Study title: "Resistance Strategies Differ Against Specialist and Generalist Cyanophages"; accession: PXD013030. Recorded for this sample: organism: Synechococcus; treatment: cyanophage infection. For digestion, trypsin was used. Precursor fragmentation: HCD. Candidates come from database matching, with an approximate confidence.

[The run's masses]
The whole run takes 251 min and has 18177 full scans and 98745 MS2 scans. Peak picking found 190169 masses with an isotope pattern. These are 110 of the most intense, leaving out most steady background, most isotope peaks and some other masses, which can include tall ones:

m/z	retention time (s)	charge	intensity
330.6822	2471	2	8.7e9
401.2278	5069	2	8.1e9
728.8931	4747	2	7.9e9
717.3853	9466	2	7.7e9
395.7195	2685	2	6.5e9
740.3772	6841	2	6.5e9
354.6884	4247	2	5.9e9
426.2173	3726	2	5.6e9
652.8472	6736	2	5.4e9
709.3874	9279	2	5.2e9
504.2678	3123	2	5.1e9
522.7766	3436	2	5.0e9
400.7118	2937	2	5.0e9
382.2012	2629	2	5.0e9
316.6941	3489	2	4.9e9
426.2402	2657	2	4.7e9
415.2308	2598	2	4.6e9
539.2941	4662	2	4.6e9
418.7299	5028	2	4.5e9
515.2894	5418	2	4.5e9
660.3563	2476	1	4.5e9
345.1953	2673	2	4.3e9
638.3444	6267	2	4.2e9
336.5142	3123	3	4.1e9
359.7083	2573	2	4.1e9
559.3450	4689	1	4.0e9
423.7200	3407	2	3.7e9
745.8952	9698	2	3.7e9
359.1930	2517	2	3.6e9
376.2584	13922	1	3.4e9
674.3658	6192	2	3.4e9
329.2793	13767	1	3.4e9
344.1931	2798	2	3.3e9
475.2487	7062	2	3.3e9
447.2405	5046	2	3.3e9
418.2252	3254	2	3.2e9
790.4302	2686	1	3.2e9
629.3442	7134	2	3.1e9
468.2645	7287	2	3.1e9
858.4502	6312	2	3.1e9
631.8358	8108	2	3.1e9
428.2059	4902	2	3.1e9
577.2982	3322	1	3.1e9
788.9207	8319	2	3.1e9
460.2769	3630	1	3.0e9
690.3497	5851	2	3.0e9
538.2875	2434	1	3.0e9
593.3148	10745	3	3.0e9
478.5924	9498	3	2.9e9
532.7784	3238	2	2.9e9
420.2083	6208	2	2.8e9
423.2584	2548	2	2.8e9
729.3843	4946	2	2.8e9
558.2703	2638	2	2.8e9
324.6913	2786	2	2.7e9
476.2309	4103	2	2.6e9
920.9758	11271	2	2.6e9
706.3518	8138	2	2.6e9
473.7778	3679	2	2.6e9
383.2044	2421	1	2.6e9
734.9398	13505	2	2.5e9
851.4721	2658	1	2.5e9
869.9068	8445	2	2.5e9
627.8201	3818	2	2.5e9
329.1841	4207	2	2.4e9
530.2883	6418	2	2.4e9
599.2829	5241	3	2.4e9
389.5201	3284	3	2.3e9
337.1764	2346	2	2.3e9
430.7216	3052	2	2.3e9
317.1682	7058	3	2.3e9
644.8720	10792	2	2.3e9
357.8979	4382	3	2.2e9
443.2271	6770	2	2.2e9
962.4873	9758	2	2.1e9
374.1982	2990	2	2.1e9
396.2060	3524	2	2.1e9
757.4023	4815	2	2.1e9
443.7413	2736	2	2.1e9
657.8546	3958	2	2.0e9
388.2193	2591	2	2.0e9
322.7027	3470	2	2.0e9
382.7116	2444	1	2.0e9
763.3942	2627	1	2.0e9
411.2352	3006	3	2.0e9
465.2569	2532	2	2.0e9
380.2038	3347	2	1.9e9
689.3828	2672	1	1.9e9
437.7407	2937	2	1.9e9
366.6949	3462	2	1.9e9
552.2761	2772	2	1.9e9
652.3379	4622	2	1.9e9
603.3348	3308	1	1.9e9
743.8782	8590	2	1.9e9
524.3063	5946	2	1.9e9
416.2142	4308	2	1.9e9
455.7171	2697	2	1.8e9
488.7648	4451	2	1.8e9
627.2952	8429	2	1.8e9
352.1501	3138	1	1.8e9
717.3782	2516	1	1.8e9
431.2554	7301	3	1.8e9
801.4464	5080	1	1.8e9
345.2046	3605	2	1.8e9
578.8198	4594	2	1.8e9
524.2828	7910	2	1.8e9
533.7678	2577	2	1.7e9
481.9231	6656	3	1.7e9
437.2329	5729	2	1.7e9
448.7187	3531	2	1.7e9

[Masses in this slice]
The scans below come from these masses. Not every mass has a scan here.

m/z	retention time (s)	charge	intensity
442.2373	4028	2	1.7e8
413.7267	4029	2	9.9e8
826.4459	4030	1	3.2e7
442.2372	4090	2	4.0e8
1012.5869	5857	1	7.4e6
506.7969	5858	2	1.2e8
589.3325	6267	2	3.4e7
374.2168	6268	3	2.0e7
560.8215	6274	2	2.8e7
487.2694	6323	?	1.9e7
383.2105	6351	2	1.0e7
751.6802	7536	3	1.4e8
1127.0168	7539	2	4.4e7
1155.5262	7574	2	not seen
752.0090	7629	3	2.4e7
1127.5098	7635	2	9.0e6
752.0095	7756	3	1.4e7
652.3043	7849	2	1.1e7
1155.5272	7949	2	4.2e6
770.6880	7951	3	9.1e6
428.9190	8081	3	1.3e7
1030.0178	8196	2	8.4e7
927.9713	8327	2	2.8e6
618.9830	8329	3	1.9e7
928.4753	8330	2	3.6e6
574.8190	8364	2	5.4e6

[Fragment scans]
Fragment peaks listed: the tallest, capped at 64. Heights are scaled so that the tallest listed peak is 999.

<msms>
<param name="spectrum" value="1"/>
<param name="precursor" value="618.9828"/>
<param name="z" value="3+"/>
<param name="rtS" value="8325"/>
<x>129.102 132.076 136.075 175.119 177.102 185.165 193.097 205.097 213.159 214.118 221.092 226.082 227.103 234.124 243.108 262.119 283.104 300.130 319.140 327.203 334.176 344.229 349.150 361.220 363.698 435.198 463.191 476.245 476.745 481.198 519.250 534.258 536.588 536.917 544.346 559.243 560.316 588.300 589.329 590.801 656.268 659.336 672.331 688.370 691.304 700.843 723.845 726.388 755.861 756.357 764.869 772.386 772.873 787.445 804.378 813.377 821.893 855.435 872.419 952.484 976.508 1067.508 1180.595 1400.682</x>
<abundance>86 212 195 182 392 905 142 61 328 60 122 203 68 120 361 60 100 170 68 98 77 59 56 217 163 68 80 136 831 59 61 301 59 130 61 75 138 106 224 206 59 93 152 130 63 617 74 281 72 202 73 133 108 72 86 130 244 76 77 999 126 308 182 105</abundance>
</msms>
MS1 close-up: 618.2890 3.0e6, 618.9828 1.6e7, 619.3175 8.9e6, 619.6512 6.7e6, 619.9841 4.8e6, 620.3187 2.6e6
Labelled peaks:
- y1, 175.119
- y3, 361.220
- y4, 476.245
- y5, 589.329
- y6, 726.388
- y6 2+, 363.698
- y7, 855.435
- y8, 952.484
- y8 2+, 476.745
- y9, 1067.508
- y9 2+, 534.258
- y10, 1180.595
- y10 2+, 590.801
- y11 2+, 672.331
- y12, 1400.682
- y12 2+, 700.843
- y13 2+, 764.869
- y14 2+, 821.893
- b2, 213.159
- b3, 327.203
- y13-H2O 2+, 755.861
- y13-NH3 2+, 756.357
- y14-NH3 2+, 813.377
- a2, 185.165
- internal-GY-CO, 193.097
- internal-VN, 214.118
- internal-GY, 221.092
- internal-PE, 227.103
- internal-NQ, 243.108
- internal-NQG, 300.130
- internal-GYL, 334.176
- internal-QGY, 349.150
- internal-NQGY, 463.191
- imm. Y, 136.075
Top candidate: LVNQGYLDPEHLDSVR
Match probability: 99%

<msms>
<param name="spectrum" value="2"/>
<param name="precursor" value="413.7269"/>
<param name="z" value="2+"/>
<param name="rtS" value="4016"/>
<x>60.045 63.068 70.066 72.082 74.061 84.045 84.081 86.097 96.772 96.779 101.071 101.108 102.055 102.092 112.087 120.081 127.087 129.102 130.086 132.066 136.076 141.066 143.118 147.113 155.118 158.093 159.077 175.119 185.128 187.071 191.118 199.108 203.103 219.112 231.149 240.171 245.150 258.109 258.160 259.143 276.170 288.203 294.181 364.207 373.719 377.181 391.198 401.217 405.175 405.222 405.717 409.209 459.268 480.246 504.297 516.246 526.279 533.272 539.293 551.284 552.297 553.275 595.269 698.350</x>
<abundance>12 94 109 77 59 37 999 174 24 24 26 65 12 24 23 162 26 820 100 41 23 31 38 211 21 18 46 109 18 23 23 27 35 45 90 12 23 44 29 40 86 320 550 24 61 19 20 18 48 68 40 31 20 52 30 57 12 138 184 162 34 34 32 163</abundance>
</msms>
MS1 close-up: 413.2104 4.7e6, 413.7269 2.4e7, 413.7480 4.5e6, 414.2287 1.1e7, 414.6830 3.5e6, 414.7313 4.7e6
Labelled peaks:
- y1, 147.113
- y2, 294.181
- y3, 409.209
- y4, 480.246
- y5, 551.284
- y6, 698.350
- b2, 276.170
- b5, 533.272
- y1-H2O, 129.102
- y1-NH3, 130.086
- y3-H2O, 391.198
- b2-H2O, 258.160
- b2-NH3, 259.143
- b4-NH3, 401.217
- b5-NH3, 516.246
- a1, 101.108
- internal-AAD, 258.109
- internal-FAAD, 405.175
- imm. K-NH3, 84.081
- imm. F, 120.081
Top candidate: KFAADFK
Match probability: 99%

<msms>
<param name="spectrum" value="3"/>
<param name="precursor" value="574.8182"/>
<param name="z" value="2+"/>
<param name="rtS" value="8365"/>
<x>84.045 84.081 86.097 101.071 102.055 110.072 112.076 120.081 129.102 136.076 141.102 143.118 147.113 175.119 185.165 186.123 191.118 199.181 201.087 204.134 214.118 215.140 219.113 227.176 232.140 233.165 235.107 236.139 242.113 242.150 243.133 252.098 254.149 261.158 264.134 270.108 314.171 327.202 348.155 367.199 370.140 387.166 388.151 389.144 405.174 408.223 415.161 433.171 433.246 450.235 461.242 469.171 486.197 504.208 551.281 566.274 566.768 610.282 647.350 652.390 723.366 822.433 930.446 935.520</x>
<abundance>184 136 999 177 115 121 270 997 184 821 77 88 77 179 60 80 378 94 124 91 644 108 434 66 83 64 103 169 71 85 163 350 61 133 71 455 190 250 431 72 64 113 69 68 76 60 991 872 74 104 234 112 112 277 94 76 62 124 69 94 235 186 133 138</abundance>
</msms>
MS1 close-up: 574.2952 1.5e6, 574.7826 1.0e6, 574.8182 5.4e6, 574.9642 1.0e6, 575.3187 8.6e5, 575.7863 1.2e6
Labelled peaks:
- y1, 147.113
- y2, 261.158
- y3, 408.223
- y5, 610.282
- y6, 723.366
- y7, 822.433
- y8, 935.520
- b2, 214.118
- b3, 327.202
- y1-H2O, 129.102
- a2, 186.123
- imm. K-NH3, 84.081
- imm. L/I, 86.097
- imm. F, 120.081
Top candidate: GK[Formyl]LVLSDFNK
Match probability: 90%

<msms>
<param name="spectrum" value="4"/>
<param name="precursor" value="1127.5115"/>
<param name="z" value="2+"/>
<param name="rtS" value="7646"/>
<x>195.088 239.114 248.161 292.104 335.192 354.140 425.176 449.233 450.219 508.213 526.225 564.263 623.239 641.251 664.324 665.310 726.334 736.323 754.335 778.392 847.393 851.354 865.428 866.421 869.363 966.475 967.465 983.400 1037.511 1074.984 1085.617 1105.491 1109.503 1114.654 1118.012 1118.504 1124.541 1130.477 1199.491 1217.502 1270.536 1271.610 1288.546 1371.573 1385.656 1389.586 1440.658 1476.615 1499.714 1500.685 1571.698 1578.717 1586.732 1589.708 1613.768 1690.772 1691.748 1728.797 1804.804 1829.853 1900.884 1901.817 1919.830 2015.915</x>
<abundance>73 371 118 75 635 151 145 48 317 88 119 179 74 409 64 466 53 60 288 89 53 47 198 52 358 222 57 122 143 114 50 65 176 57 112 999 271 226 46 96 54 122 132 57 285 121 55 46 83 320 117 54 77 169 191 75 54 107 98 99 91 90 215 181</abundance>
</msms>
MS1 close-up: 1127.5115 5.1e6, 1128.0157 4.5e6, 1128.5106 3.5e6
Labelled peaks:
- y2, 248.161
- y3, 335.192
- y4, 450.219
- y5, 564.263
- y6, 665.310
- y7, 778.392
- y8, 865.428
- y9, 966.475
- y10, 1037.511
- y11, 1124.541
- y12, 1271.610
- y13, 1385.656
- y14, 1500.685
- y15, 1613.768
- y16, 1728.797
- y17, 1829.853
- y18, 1900.884
- y19, 2015.915
- b2, 239.114
- b3, 354.140
- b4, 425.176
- b5, 526.225
- b6, 641.251
- b7, 754.335
- b8, 869.363
- b9, 983.400
- b10, 1130.477
- b11, 1217.502
- b12, 1288.546
- b13, 1389.586
- b14, 1476.615
- b15, 1589.708
- b16, 1690.772
- b17, 1804.804
- b18, 1919.830
- b5-H2O, 508.213
- b6-H2O, 623.239
- b7-H2O, 736.323
- b8-H2O, 851.354
- b11-H2O, 1199.491
- b12-H2O, 1270.536
- b13-H2O, 1371.573
- b15-H2O, 1571.698
- b18-H2O, 1901.817
- p-H2O 2+, 1118.504
Top candidate: HTDATDIDNFSATSITNN[Deamidated]STK
Match probability: 99%

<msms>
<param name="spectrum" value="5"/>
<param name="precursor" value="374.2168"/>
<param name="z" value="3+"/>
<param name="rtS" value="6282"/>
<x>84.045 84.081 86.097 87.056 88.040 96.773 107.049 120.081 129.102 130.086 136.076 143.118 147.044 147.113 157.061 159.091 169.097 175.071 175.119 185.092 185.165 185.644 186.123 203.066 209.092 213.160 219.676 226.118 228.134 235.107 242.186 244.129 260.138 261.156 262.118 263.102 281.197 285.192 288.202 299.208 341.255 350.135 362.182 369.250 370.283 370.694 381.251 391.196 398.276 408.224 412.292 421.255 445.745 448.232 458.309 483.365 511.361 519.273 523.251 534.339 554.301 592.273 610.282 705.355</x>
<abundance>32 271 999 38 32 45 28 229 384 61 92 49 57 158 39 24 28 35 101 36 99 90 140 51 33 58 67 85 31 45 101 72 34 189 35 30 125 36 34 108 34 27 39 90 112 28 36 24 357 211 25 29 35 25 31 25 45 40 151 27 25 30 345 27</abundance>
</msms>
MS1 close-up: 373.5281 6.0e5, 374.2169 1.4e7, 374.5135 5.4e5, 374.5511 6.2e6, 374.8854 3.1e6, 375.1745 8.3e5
Against scan 3, the neutral mass is about 27.99 Da lighter. Shared peaks include that scan's y1, y2, y3 and y5. Moved by the same mass: that scan's b2 to 186.123, b3 to 299.208.
Labelled peaks:
- y1, 147.113
- y2, 261.156
- y3, 408.224
- y4, 523.251
- y5, 610.282
- b2, 186.123
- b3, 299.208
- b4, 398.276
- b5, 511.361
- y1-H2O, 129.102
- y1-NH3, 130.086
- y2-NH3, 244.129
- y3-NH3, 391.196
- y5-H2O, 592.273
- y6-H2O, 705.355
- b2-NH3, 169.097
- b3-H2O, 281.197
- b4-NH3, 381.251
- a4, 370.283
- a5, 483.365
- internal-SD-CO, 175.071
- internal-LV-CO, 185.165
- internal-SD, 203.066
- internal-LV, 213.160
- internal-DF-CO, 235.107
- internal-KL, 242.186
- internal-FN, 262.118
- internal-DF, 263.102
- internal-KLV, 341.255
- internal-SDF, 350.135
- imm. K-NH3, 84.081
- imm. L/I, 86.097
- imm. N, 87.056
- imm. D, 88.040
- imm. F, 120.081
Top candidate: GKLVLSDFNK
Match probability: 99%

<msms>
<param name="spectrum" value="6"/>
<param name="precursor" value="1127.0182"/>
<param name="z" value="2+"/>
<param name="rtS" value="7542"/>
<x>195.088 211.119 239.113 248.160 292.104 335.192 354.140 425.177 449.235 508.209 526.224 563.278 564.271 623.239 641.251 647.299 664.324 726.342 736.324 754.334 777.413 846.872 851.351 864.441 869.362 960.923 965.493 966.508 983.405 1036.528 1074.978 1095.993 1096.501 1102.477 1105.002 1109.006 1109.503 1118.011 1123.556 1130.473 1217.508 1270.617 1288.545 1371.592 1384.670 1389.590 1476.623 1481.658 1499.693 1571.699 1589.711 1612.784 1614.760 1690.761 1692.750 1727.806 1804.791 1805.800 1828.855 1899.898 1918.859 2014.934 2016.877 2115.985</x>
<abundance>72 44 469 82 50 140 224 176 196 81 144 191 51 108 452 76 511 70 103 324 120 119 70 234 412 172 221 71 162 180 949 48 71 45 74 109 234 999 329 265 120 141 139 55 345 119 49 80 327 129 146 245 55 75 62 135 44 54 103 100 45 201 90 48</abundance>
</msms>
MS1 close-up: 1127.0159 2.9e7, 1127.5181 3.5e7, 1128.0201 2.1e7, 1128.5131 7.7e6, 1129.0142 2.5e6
Against scan 4, the neutral mass is about 0.99 Da lighter. Shared peaks include that scan's b12, b13, b14, b15, b16, b17, y2 and y3. Shifted by that mass: that scan's y4 to 449.235, y5 to 563.278, y6 to 664.324, y7 to 777.413, y8 to 864.441.
Labelled peaks:
- y2, 248.160
- y3, 335.192
- y4, 449.235
- y5, 563.278
- y6, 664.324
- y7, 777.413
- y8, 864.441
- y9, 965.493
- y10, 1036.528
- y11, 1123.556
- y12, 1270.617
- y13, 1384.670
- y14, 1499.693
- y15, 1612.784
- y16, 1727.806
- y17, 1828.855
- y18, 1899.898
- y19, 2014.934
- b2, 239.113
- b3, 354.140
- b4, 425.177
- b5, 526.224
- b6, 641.251
- b7, 754.334
- b8, 869.362
- b9, 983.405
- b10, 1130.473
- b11, 1217.508
- b12, 1288.545
- b13, 1389.590
- b14, 1476.623
- b15, 1589.711
- b16, 1690.761
- b17, 1804.791
- y6-NH3, 647.299
- b5-H2O, 508.209
- b6-H2O, 623.239
- b7-H2O, 736.324
- b8-H2O, 851.351
- b13-H2O, 1371.592
- b15-H2O, 1571.699
- a2, 211.119
- a7, 726.342
- a10, 1102.477
- p-H2O 2+, 1118.011
- b17 13C, 1805.800
Top candidate: HTDATDIDNFSATSITNNSTK
Match probability: 99%

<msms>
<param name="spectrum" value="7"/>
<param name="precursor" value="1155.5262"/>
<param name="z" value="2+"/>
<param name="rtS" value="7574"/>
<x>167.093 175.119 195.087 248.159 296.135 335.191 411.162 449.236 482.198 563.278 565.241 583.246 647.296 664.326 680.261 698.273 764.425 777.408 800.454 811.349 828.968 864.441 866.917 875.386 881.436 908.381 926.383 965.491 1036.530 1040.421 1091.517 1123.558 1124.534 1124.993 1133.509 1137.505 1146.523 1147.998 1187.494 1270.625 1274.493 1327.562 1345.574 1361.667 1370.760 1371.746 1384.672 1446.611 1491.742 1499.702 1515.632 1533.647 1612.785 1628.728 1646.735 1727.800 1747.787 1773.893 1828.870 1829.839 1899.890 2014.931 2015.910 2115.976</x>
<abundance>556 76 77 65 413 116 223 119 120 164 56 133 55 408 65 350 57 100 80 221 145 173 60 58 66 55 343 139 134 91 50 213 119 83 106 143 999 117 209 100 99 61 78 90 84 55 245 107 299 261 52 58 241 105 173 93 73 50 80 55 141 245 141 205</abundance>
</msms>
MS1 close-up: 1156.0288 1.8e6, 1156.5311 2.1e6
Compared with scan 6, this peptide measures about 57.02 Da heavier. Recurring here: scan 6's y12, y13, y14, y15, y16, y17, y18 and y19. Shifted by that mass: scan 6's b2 to 296.135, b3 to 411.162, b4 to 482.198, b5 to 583.246, b6 to 698.273.
Labelled peaks:
- y2, 248.159
- y3, 335.191
- y4, 449.236
- y5, 563.278
- y6, 664.326
- y7, 777.408
- y8, 864.441
- y9, 965.491
- y10, 1036.530
- y11, 1123.558
- y12, 1270.625
- y13, 1384.672
- y14, 1499.702
- y15, 1612.785
- y16, 1727.800
- y17, 1828.870
- y18, 1899.890
- y19, 2014.931
- y20, 2115.976
- b2, 296.135
- b3, 411.162
- b4, 482.198
- b5, 583.246
- b6, 698.273
- b7, 811.349
- b8, 926.383
- b9, 1040.421
- b10, 1187.494
- b12, 1345.574
- b13, 1446.611
- b14, 1533.647
- b15, 1646.735
- b16, 1747.787
- y6-NH3, 647.296
- b5-H2O, 565.241
- b6-H2O, 680.261
- b8-H2O, 908.381
- b12-H2O, 1327.562
- b14-H2O, 1515.632
- b15-H2O, 1628.728
- a1, 167.093
- p-H2O 2+, 1146.523
Top candidate: H[Carbamidomethyl]TDATDIDNFSATSITNNSTK
Match probability: 80%
Competing matches: [Carbamidomethyl]-HTDATDIDNFSATSITNNSTK [10%]
Too few site-determining ions to place the modification firmly.

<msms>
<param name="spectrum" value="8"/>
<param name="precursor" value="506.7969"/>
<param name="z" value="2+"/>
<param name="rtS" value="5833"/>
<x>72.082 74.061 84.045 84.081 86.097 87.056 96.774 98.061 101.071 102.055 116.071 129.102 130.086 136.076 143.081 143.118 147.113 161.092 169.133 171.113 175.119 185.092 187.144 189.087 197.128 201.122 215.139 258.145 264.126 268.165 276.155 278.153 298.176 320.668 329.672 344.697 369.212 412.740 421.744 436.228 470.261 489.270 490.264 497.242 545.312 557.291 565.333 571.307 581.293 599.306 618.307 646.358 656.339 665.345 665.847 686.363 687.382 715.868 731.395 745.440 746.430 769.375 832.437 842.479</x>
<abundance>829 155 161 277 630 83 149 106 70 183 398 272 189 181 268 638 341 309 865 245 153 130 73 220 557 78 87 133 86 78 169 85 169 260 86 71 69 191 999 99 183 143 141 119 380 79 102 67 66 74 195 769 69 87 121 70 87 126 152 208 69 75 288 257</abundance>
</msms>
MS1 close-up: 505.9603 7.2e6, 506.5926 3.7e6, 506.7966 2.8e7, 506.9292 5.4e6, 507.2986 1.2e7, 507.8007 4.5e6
Labelled peaks:
- y1, 147.113
- y2, 278.153
- y5, 545.312
- y6, 646.358
- y8, 842.479
- y8 2+, 421.744
- b2, 171.113
- b3, 268.165
- b6, 565.333
- y1-H2O, 129.102
- y1-NH3, 130.086
- y8-H2O 2+, 412.740
- a2, 143.118
- internal-PVT, 298.176
- internal-VTPA, 369.212
- imm. V, 72.082
- imm. T, 74.061
- imm. K-NH3, 84.081
Top candidate: AVPVTPAVMK
Match probability: 99%

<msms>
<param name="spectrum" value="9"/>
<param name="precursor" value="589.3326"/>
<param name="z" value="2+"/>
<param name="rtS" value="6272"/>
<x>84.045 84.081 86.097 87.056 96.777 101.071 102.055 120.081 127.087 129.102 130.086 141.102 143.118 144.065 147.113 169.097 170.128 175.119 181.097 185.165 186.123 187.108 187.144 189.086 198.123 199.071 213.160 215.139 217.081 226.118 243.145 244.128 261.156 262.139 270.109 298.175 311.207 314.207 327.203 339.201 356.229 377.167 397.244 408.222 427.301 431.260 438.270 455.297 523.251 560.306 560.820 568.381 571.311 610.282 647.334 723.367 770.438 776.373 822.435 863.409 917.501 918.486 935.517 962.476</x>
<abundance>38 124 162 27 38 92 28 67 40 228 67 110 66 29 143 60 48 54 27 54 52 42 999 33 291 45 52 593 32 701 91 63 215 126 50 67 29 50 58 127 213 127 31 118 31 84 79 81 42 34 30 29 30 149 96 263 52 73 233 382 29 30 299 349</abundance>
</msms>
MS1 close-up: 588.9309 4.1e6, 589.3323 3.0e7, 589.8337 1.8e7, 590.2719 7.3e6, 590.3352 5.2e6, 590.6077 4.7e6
Compared with scan 5, this peptide measures about 57.02 Da heavier. Recurring here: that scan's y1, y2, y3, y4 and y5. Shifted by that mass: that scan's b2 to 243.145, b3 to 356.229, b4 to 455.297, b5 to 568.381.
Labelled peaks:
- y1, 147.113
- y2, 261.156
- y3, 408.222
- y4, 523.251
- y5, 610.282
- y6, 723.367
- y7, 822.435
- y8, 935.517
- y9 2+, 560.820
- b2, 243.145
- b3, 356.229
- b4, 455.297
- b5, 568.381
- b7, 770.438
- b8, 917.501
- y1-H2O, 129.102
- y1-NH3, 130.086
- y2-NH3, 244.128
- y8-NH3, 918.486
- b2-NH3, 226.118
- b3-NH3, 339.201
- b4-NH3, 438.270
- a4, 427.301
- internal-LV-CO, 185.165
- internal-LV, 213.160
- imm. K-NH3, 84.081
- imm. L/I, 86.097
- imm. N, 87.056
- imm. F, 120.081
Top candidate: GK[Carbamidomethyl]LVLSDFNK
Match probability: 50%
Competing matches: [Carbamidomethyl]-GKLVLSDFNK [20%]
Too few site-determining ions to place the modification firmly.

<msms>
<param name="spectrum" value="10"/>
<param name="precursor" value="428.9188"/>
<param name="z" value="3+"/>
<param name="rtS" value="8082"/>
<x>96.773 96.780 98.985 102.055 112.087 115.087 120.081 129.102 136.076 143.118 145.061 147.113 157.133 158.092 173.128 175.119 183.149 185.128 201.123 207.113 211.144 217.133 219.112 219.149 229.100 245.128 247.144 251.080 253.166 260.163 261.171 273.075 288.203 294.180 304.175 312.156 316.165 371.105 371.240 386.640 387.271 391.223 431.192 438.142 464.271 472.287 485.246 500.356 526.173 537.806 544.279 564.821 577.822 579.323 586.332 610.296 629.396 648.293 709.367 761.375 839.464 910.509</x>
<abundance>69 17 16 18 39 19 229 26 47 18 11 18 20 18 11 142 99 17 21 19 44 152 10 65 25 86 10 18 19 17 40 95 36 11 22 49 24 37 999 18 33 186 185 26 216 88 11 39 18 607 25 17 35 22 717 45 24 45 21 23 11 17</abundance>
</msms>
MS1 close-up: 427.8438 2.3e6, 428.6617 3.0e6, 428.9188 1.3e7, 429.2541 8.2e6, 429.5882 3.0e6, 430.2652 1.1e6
Labelled peaks:
- y1, 175.119
- y4, 472.287
- y6 2+, 371.240
- y8 2+, 464.271
- y9 2+, 537.806
- y10 2+, 586.332
- y10 3+, 391.223
- b2, 211.144
- b5, 544.279
- b8, 910.509
- y1-NH3, 158.092
- y10-NH3 2+, 577.822
- a2, 183.149
- internal-TV-CO, 173.128
- internal-TV, 201.123
- internal-PF-CO, 217.133
- internal-FA, 219.112
- internal-PF, 245.128
- internal-PFA, 316.165
- internal-PFAD, 431.192
- imm. R-NH3, 112.087
- imm. F, 120.081
Top candidate: IPFADLRPTVR
Match probability: 99%

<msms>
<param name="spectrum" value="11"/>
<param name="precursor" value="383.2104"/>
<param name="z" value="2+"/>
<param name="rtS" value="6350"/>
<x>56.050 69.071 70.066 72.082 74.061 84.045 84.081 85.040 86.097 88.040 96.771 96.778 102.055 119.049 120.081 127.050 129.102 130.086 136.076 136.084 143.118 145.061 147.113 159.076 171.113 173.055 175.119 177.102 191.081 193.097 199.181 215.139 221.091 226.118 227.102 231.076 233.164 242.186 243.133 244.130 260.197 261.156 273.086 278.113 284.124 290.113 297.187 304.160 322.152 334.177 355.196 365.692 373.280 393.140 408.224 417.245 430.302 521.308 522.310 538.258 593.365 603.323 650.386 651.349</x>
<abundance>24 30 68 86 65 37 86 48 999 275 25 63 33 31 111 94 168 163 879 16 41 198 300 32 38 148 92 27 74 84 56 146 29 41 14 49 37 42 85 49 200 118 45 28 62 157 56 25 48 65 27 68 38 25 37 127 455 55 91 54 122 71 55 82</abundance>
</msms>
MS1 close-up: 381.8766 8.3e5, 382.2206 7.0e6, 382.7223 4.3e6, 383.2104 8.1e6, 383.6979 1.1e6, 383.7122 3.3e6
Labelled peaks:
- y1, 147.113
- y2, 260.197
- y3, 373.280
- y4, 430.302
- y5, 593.365
- y5 2+, 297.187
- y6, 650.386
- b2, 173.055
- b4, 393.140
- y1-H2O, 129.102
- y1-NH3, 130.086
- y2-H2O, 242.186
- a1, 88.040
- a2, 145.061
- internal-GL-CO, 143.118
- internal-GL, 171.113
- internal-GY-CO, 193.097
- internal-GY, 221.091
- internal-GYG, 278.113
- internal-YGL, 334.177
- imm. K-NH3, 84.081
- imm. L/I, 86.097
- imm. Y, 136.076
Top candidate: DGYGLLK
Match probability: 99%

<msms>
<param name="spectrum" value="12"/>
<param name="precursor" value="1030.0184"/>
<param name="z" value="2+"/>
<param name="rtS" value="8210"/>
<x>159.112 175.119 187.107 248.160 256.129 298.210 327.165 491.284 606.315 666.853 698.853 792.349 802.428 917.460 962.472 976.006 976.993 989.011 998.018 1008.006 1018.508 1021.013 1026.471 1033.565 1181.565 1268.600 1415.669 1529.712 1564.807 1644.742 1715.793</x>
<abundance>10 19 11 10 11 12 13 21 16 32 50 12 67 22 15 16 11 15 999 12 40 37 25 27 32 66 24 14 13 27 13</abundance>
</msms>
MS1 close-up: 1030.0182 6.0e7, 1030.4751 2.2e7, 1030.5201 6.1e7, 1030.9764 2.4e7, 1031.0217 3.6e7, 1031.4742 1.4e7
Labelled peaks: no ion series assigned
Top candidate: none found
Seems to contain ions of: SVSAADNFSYTDPVDGSVTK (2+), giving b2 187.107, y2 248.160, y5 491.284, b8 792.349, y8 802.428, y9 917.460, y10 1018.508, y11 1181.565, y12 1268.600, y13 1415.669, y14 1529.712, y15 1644.742

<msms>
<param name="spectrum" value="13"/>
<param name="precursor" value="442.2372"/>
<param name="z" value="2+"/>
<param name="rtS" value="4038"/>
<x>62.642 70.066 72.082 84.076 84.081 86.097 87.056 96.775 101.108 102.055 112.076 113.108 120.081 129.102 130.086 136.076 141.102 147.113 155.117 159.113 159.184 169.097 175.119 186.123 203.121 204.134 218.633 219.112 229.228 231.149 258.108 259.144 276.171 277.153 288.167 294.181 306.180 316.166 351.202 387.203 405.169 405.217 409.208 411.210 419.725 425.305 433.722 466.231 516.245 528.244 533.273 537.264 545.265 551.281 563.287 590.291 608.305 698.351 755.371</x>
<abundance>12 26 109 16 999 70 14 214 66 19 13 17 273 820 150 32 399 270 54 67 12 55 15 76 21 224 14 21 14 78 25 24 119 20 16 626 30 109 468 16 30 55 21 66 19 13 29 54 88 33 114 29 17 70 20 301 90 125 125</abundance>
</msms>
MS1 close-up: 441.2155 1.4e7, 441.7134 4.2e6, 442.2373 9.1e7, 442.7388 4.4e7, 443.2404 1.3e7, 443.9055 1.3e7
Against scan 2, this peptide measures about 57.02 Da heavier. Shared peaks include scan 2's y1, y2, y3, y5 and y6. Shifted by that mass: that scan's b5 to 590.291.
Labelled peaks:
- y1, 147.113
- y2, 294.181
- y3, 409.208
- y5, 551.281
- y6, 698.351
- b1, 186.123
- b5, 590.291
- y1-H2O, 129.102
- y1-NH3, 130.086
- y2-H2O, 276.171
- y2-NH3, 277.153
- y5-H2O, 533.273
- b2-NH3, 316.166
- b3-NH3, 387.203
- p-NH3 2+, 433.722
- internal-AAD, 258.108
- imm. K-NH3, 84.081
- imm. K, 101.108
- imm. F, 120.081
Top candidate: [Carbamidomethyl]-KFAADFK
Match probability: 65%
Competing matches: K[Carbamidomethyl]FAADFK [10%]
Too few site-determining ions to place the modification firmly.

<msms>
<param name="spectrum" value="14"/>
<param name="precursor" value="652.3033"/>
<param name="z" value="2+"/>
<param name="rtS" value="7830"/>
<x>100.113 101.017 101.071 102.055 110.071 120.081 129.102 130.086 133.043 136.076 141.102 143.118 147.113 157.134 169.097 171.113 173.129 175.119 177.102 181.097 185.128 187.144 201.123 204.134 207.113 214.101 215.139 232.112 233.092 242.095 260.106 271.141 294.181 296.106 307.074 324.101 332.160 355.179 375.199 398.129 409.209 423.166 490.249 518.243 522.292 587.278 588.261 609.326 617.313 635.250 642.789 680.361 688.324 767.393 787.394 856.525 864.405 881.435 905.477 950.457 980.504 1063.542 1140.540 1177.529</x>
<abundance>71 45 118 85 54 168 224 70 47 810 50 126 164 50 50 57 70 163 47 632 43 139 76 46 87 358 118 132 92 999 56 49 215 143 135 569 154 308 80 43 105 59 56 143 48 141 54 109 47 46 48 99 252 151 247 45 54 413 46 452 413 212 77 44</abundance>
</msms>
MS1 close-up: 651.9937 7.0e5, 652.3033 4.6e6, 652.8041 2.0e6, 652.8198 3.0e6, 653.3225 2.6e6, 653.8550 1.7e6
Labelled peaks:
- y1, 147.113
- y2, 294.181
- y3, 409.209
- y4, 522.292
- y5, 609.326
- y6, 680.361
- y7, 767.393
- y8, 881.435
- y9, 980.504
- y10, 1140.540
- b2, 324.101
- b3, 423.166
- y1-H2O, 129.102
- y1-NH3, 130.086
- y7-H2O 2+, 375.199
- y8-NH3, 864.405
- a2, 296.106
- imm. F, 120.081
- imm. C(cam), 133.043
- imm. Y, 136.076
Top candidate: YC[Carbamidomethyl]VNSASLDFK
Match probability: 99%

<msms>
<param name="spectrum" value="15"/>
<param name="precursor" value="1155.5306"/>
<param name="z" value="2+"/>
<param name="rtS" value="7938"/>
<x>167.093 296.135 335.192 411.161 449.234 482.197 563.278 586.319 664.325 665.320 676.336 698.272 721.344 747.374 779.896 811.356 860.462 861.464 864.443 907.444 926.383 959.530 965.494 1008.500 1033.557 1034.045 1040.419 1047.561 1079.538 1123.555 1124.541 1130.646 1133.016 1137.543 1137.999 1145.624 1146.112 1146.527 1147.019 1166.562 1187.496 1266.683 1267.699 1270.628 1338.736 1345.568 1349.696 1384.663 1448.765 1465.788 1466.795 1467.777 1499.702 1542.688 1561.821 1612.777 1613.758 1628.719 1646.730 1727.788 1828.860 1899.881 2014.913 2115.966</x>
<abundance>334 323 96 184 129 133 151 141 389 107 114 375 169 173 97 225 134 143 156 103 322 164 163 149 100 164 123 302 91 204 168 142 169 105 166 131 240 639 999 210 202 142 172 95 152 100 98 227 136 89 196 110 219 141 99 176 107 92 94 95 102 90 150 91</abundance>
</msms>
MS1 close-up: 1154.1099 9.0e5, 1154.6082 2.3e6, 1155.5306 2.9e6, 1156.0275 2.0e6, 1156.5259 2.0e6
Labelled peaks:
- y3, 335.192
- y4, 449.234
- y5, 563.278
- y6, 664.325
- y8, 864.443
- y9, 965.494
- y11, 1123.555
- y12, 1270.628
- y13, 1384.663
- y14, 1499.702
- y15, 1612.777
- y16, 1727.788
- y17, 1828.860
- y18, 1899.881
- y19, 2014.913
- y20, 2115.966
- b2, 296.135
- b3, 411.161
- b4, 482.197
- b6, 698.272
- b7, 811.356
- b8, 926.383
- b9, 1040.419
- b10, 1187.496
- b12, 1345.568
- b15, 1646.730
- b15-H2O, 1628.719
- a1, 167.093
- p-H2O 2+, 1146.527
- p-NH3 2+, 1147.019
Top candidate: H[Carbamidomethyl]TDATDIDNFSATSITNNSTK
Match probability: 50%
Competing matches: [Carbamidomethyl]-HTDATDIDNFSATSITNNSTK [40%]
Too few site-determining ions to place the modification firmly.

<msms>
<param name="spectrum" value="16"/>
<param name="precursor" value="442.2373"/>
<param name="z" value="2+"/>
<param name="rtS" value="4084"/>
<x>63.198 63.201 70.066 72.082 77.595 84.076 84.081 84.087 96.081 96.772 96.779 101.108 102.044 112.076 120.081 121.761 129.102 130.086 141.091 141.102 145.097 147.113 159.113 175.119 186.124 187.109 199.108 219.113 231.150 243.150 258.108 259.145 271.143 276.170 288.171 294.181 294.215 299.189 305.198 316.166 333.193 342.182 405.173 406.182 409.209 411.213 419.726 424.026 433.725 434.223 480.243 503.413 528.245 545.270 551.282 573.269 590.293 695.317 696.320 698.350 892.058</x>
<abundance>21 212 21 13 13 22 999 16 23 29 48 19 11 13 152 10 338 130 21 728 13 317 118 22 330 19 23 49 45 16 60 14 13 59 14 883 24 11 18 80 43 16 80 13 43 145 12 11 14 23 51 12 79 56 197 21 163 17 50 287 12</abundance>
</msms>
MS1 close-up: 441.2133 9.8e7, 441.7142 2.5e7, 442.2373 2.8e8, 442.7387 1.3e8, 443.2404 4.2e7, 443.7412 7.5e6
Relative to scan 2, this peptide measures about 57.02 Da heavier. Shared peaks include scan 2's y1, y2, y3, y4, y5 and y6. Shifted by that mass: that scan's b2 to 333.193, b5 to 590.293.
Labelled peaks:
- y1, 147.113
- y2, 294.181
- y3, 409.209
- y4, 480.243
- y5, 551.282
- y6, 698.350
- b1, 186.124
- b2, 333.193
- b5, 590.293
- y1-H2O, 129.102
- y1-NH3, 130.086
- y2-H2O, 276.170
- b2-NH3, 316.166
- b5-NH3, 573.269
- a2, 305.198
- p-NH3 2+, 433.725
- internal-FA, 219.113
- internal-AAD, 258.108
- internal-FAAD, 405.173
- imm. K-NH3, 84.081
- imm. K, 101.108
- imm. F, 120.081
Top candidate: [Carbamidomethyl]-KFAADFK
Match probability: 75%
Competing matches: K[Carbamidomethyl]FAADFK [15%]
Too few site-determining ions to place the modification firmly.

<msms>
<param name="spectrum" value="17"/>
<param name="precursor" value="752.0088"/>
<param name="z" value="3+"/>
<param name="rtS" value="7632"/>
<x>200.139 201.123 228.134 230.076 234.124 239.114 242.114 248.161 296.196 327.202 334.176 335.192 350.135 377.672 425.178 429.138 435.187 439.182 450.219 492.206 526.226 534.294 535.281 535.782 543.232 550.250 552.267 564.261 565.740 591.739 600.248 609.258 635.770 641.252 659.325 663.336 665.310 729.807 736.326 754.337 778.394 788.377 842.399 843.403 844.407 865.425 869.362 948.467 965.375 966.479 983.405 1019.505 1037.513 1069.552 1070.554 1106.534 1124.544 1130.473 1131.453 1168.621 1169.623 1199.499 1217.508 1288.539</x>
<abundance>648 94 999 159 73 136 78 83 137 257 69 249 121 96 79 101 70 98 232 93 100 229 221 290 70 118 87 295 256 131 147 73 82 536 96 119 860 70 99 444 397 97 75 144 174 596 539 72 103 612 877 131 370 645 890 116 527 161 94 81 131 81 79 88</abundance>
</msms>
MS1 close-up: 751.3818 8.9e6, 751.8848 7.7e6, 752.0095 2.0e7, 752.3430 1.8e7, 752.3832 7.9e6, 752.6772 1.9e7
The same neutral mass as scan 4, in a different charge state and at about the same time. The peaks in common include scan 4's y4, y5, y6, y7, y8, y9, y10 and y11.
Labelled peaks:
- y2, 248.161
- y3, 335.192
- y4, 450.219
- y5, 564.261
- y6, 665.310
- y7, 778.394
- y8, 865.425
- y9, 966.479
- y10, 1037.513
- y11, 1124.544
- b2, 239.114
- b4, 425.178
- b5, 526.226
- b6, 641.252
- b7, 754.337
- b7 2+, 377.672
- b8, 869.362
- b8 2+, 435.187
- b9, 983.405
- b9 2+, 492.206
- b10, 1130.473
- b10 2+, 565.740
- b11, 1217.508
- b11 2+, 609.258
- b12, 1288.539
- y9-H2O, 948.467
- y10-H2O, 1019.505
- y11-H2O, 1106.534
- b7-H2O, 736.326
- b11-H2O, 1199.499
- b11-H2O 2+, 600.248
- b12-H2O 2+, 635.770
- b14-H2O 2+, 729.807
- internal-SI, 201.123
- internal-DN, 230.076
Top candidate: HTDATDIDNFSATSITNN[Deamidated]STK
Match probability: 95%

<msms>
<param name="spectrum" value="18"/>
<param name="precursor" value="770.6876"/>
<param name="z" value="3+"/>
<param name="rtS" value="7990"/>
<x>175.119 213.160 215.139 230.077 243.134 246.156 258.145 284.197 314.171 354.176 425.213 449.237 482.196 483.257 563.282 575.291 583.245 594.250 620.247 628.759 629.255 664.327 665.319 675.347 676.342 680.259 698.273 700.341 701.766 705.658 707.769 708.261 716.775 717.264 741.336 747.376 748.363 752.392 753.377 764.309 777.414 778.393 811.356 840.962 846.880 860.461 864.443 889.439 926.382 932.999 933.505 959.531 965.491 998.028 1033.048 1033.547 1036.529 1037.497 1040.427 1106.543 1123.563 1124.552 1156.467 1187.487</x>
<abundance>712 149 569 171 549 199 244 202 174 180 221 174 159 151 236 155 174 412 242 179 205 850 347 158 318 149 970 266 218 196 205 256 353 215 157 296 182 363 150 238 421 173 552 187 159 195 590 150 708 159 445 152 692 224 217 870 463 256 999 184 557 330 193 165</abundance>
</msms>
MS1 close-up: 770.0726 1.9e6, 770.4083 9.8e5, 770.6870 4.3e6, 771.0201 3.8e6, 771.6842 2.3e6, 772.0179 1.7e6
Labelled peaks:
- y4, 449.237
- y5, 563.282
- y6, 664.327
- y7, 777.414
- y8, 864.443
- y9, 965.491
- y9 2+, 483.257
- y10, 1036.529
- y11, 1123.563
- b4, 482.196
- b5, 583.245
- b6, 698.273
- b7, 811.356
- b8, 926.382
- b9, 1040.427
- b10, 1187.487
- b10 2+, 594.250
- y11-NH3, 1106.543
- y14-H2O 2+, 741.336
- b6-H2O, 680.259
- b11-H2O 2+, 628.759
- b11-NH3 2+, 629.255
- internal-IT, 215.139
- internal-DN, 230.077
Top candidate: H[Carbamidomethyl]TDATDIDNFSATSITNNSTK
Match probability: 40%
Competing matches: HTD[Carbamidomethyl]ATDIDNFSATSITNNSTK [15%]; [Carbamidomethyl]-HTDATDIDNFSATSITNNSTK [10%]
Too few site-determining ions to place the modification firmly.

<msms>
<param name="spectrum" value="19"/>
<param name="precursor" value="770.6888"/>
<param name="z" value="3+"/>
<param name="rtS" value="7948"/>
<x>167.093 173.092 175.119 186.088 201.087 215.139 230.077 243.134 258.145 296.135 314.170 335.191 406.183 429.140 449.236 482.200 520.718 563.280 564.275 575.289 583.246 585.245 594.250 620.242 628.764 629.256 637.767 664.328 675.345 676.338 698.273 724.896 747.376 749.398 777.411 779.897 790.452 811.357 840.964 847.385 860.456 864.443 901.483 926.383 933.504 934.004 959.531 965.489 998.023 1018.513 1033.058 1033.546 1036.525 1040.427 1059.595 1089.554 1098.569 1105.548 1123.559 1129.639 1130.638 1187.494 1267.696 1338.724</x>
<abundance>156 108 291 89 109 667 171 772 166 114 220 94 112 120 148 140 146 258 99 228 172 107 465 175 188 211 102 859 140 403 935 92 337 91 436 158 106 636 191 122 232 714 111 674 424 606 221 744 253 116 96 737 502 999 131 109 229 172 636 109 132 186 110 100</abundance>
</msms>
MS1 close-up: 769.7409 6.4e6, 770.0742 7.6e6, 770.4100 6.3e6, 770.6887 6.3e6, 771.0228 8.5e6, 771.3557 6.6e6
Relative to scan 6, this peptide measures about 57.02 Da heavier. Shared peaks include that scan's y4, y5, y6, y7, y8, y9, y10 and y11. Shifted by that mass: that scan's b2 to 296.135, b4 to 482.200, b5 to 583.246, b6 to 698.273, b7 to 811.357.
Labelled peaks:
- y3, 335.191
- y4, 449.236
- y5, 563.280
- y6, 664.328
- y7, 777.411
- y8, 864.443
- y9, 965.489
- y10, 1036.525
- y11, 1123.559
- b2, 296.135
- b4, 482.200
- b5, 583.246
- b6, 698.273
- b7, 811.357
- b7 2+, 406.183
- b8, 926.383
- b9, 1040.427
- b9 2+, 520.718
- b10, 1187.494
- b10 2+, 594.250
- b11 2+, 637.767
- y10-H2O, 1018.513
- y11-H2O, 1105.548
- b10-H2O 2+, 585.245
- b11-H2O 2+, 628.764
- b11-NH3 2+, 629.256
- a1, 167.093
- internal-AT, 173.092
- internal-IT, 215.139
- internal-DN, 230.077
Top candidate: H[Carbamidomethyl]TDATDIDNFSATSITNNSTK
Match probability: 60%
Competing matches: [Carbamidomethyl]-HTDATDIDNFSATSITNNSTK [5%]
Too few site-determining ions to place the modification firmly.

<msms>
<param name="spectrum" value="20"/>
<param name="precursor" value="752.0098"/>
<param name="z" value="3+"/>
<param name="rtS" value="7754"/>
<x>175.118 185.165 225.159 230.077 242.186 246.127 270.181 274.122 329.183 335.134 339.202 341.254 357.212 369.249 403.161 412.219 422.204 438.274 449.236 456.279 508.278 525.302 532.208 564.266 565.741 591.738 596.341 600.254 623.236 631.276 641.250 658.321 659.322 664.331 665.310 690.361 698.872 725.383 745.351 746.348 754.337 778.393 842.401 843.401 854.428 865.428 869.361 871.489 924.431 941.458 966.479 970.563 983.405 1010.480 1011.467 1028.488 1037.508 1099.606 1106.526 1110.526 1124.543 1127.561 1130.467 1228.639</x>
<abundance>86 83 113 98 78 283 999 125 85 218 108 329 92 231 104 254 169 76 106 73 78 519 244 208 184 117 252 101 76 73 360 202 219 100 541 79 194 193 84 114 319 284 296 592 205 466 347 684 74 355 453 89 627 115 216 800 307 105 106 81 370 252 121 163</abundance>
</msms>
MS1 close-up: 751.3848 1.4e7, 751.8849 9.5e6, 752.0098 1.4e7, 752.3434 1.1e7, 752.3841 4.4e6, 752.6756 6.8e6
The same neutral mass as scan 4, in a different charge state, but 2 min later. A modification may sit on another residue here, which would move the fragments between the two sites. Shared peaks include scan 4's b10, y5, y6, y7, y8, y9, y10 and y11.
Labelled peaks:
- y4, 449.236
- y5, 564.266
- y6, 665.310
- y7, 778.393
- y8, 865.428
- y9, 966.479
- y10, 1037.508
- y11, 1124.543
- b6, 641.250
- b7, 754.337
- b8, 869.361
- b9, 983.405
- b10, 1130.467
- b10 2+, 565.741
- y5-NH3 2+, 274.122
- y11-H2O, 1106.526
- b6-H2O, 623.236
- b11-H2O 2+, 600.254
Top candidate: HTDATDIDNFSATSITN[Deamidated]NSTK
Match probability: 90%
Competing matches: HTDATDIDNFSATSITNN[Deamidated]STK [5%]
Too few site-determining ions to place the modification firmly.

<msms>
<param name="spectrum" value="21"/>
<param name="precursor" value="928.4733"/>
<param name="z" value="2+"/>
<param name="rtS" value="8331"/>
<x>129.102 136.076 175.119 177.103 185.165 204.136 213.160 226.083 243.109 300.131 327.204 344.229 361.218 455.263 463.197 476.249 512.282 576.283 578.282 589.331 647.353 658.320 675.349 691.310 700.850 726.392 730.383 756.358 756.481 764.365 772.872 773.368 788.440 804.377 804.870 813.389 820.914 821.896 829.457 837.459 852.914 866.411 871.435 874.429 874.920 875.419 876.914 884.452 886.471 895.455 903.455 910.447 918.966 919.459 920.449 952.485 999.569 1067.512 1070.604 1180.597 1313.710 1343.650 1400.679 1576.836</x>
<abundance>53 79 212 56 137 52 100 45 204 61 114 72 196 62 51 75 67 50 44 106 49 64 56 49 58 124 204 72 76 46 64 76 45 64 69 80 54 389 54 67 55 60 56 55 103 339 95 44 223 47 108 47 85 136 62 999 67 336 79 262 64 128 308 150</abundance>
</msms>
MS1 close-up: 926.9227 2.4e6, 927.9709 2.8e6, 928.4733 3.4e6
Labelled peaks:
- y1, 175.119
- y3, 361.218
- y4, 476.249
- y5, 589.331
- y6, 726.392
- y8, 952.485
- y9, 1067.512
- y10, 1180.597
- y11, 1343.650
- y12, 1400.679
- y12 2+, 700.850
- y14 2+, 821.896
- y15 2+, 871.435
- b2, 213.160
- b3, 327.204
- b4, 455.263
- b5, 512.282
- b6, 675.349
- b7, 788.440
- b8, 903.455
- y13-NH3 2+, 756.358
- y14-NH3 2+, 813.389
- b6-NH3, 658.320
- a2, 185.165
- a6, 647.353
- p-H2O 2+, 918.966
- p-NH3 2+, 919.459
- internal-NQ, 243.109
- internal-NQG, 300.131
- internal-NQGY, 463.197
- imm. Y, 136.076
Top candidate: LVNQGYLDPEHLDSVR isolated at M+1
Match probability: 99%

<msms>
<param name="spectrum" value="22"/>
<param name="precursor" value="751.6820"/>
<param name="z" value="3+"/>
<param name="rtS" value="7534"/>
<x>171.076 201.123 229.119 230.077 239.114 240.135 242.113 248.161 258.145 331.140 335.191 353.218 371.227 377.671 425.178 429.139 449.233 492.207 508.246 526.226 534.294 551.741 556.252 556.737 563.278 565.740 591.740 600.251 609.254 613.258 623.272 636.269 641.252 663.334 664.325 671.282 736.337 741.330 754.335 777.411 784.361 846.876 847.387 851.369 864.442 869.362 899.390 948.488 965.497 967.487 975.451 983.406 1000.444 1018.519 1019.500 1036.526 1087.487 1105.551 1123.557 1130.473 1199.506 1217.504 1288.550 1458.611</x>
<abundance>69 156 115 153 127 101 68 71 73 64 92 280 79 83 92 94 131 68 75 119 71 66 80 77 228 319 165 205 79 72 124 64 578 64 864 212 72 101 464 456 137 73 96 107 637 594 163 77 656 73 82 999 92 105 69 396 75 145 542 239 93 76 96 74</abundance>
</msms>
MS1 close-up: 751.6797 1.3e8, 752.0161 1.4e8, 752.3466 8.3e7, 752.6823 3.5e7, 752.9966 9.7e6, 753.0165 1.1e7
Same neutral mass as scan 6, at another charge and at about the same time. Shared peaks include that scan's y4, y5, y6, y7, y8, y9, y10 and y11.
Labelled peaks:
- y2, 248.161
- y3, 335.191
- y4, 449.233
- y5, 563.278
- y6, 664.325
- y7, 777.411
- y8, 864.442
- y9, 965.497
- y10, 1036.526
- y11, 1123.557
- b2, 239.114
- b4, 425.178
- b5, 526.226
- b6, 641.252
- b7, 754.335
- b7 2+, 377.671
- b8, 869.362
- b9, 983.406
- b9 2+, 492.207
- b10, 1130.473
- b10 2+, 565.740
- b11, 1217.504
- b11 2+, 609.254
- b12, 1288.550
- y10-H2O, 1018.519
- y10-NH3, 1019.500
- y11-H2O, 1105.551
- b10-H2O 2+, 556.737
- b11-H2O, 1199.506
- b11-H2O 2+, 600.251
- b14-H2O, 1458.611
- a6, 613.258
- internal-SI, 201.123
- internal-DI, 229.119
- internal-DN, 230.077
Top candidate: HTDATDIDNFSATSITNNSTK
Match probability: 99%

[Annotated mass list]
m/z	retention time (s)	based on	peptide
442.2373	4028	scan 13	[Carbamidomethyl]-KFAADFK (uncertain)
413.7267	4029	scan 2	KFAADFK
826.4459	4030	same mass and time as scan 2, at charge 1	KFAADFK
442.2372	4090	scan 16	[Carbamidomethyl]-KFAADFK (site uncertain)
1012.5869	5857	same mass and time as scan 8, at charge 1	AVPVTPAVMK
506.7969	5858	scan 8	AVPVTPAVMK
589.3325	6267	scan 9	GK[Carbamidomethyl]LVLSDFNK (uncertain)
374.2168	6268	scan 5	GKLVLSDFNK
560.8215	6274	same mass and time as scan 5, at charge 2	GKLVLSDFNK
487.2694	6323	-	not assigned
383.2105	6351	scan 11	DGYGLLK
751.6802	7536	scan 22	HTDATDIDNFSATSITNNSTK
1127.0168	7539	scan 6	HTDATDIDNFSATSITNNSTK
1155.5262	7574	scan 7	H[Carbamidomethyl]TDATDIDNFSATSITNNSTK (site uncertain)
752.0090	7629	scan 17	HTDATDIDNFSATSITNN[Deamidated]STK
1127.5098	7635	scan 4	HTDATDIDNFSATSITNN[Deamidated]STK
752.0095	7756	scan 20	HTDATDIDNFSATSITN[Deamidated]NSTK (site uncertain)
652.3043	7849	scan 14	YC[Carbamidomethyl]VNSASLDFK
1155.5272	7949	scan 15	H[Carbamidomethyl]TDATDIDNFSATSITNNSTK (site uncertain)
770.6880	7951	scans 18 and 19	H[Carbamidomethyl]TDATDIDNFSATSITNNSTK (uncertain)
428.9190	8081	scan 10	IPFADLRPTVR
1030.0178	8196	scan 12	not assigned
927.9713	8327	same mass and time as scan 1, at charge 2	LVNQGYLDPEHLDSVR
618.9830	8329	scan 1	LVNQGYLDPEHLDSVR
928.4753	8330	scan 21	LVNQGYLDPEHLDSVR isolated at M+1
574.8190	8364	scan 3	GK[Formyl]LVLSDFNK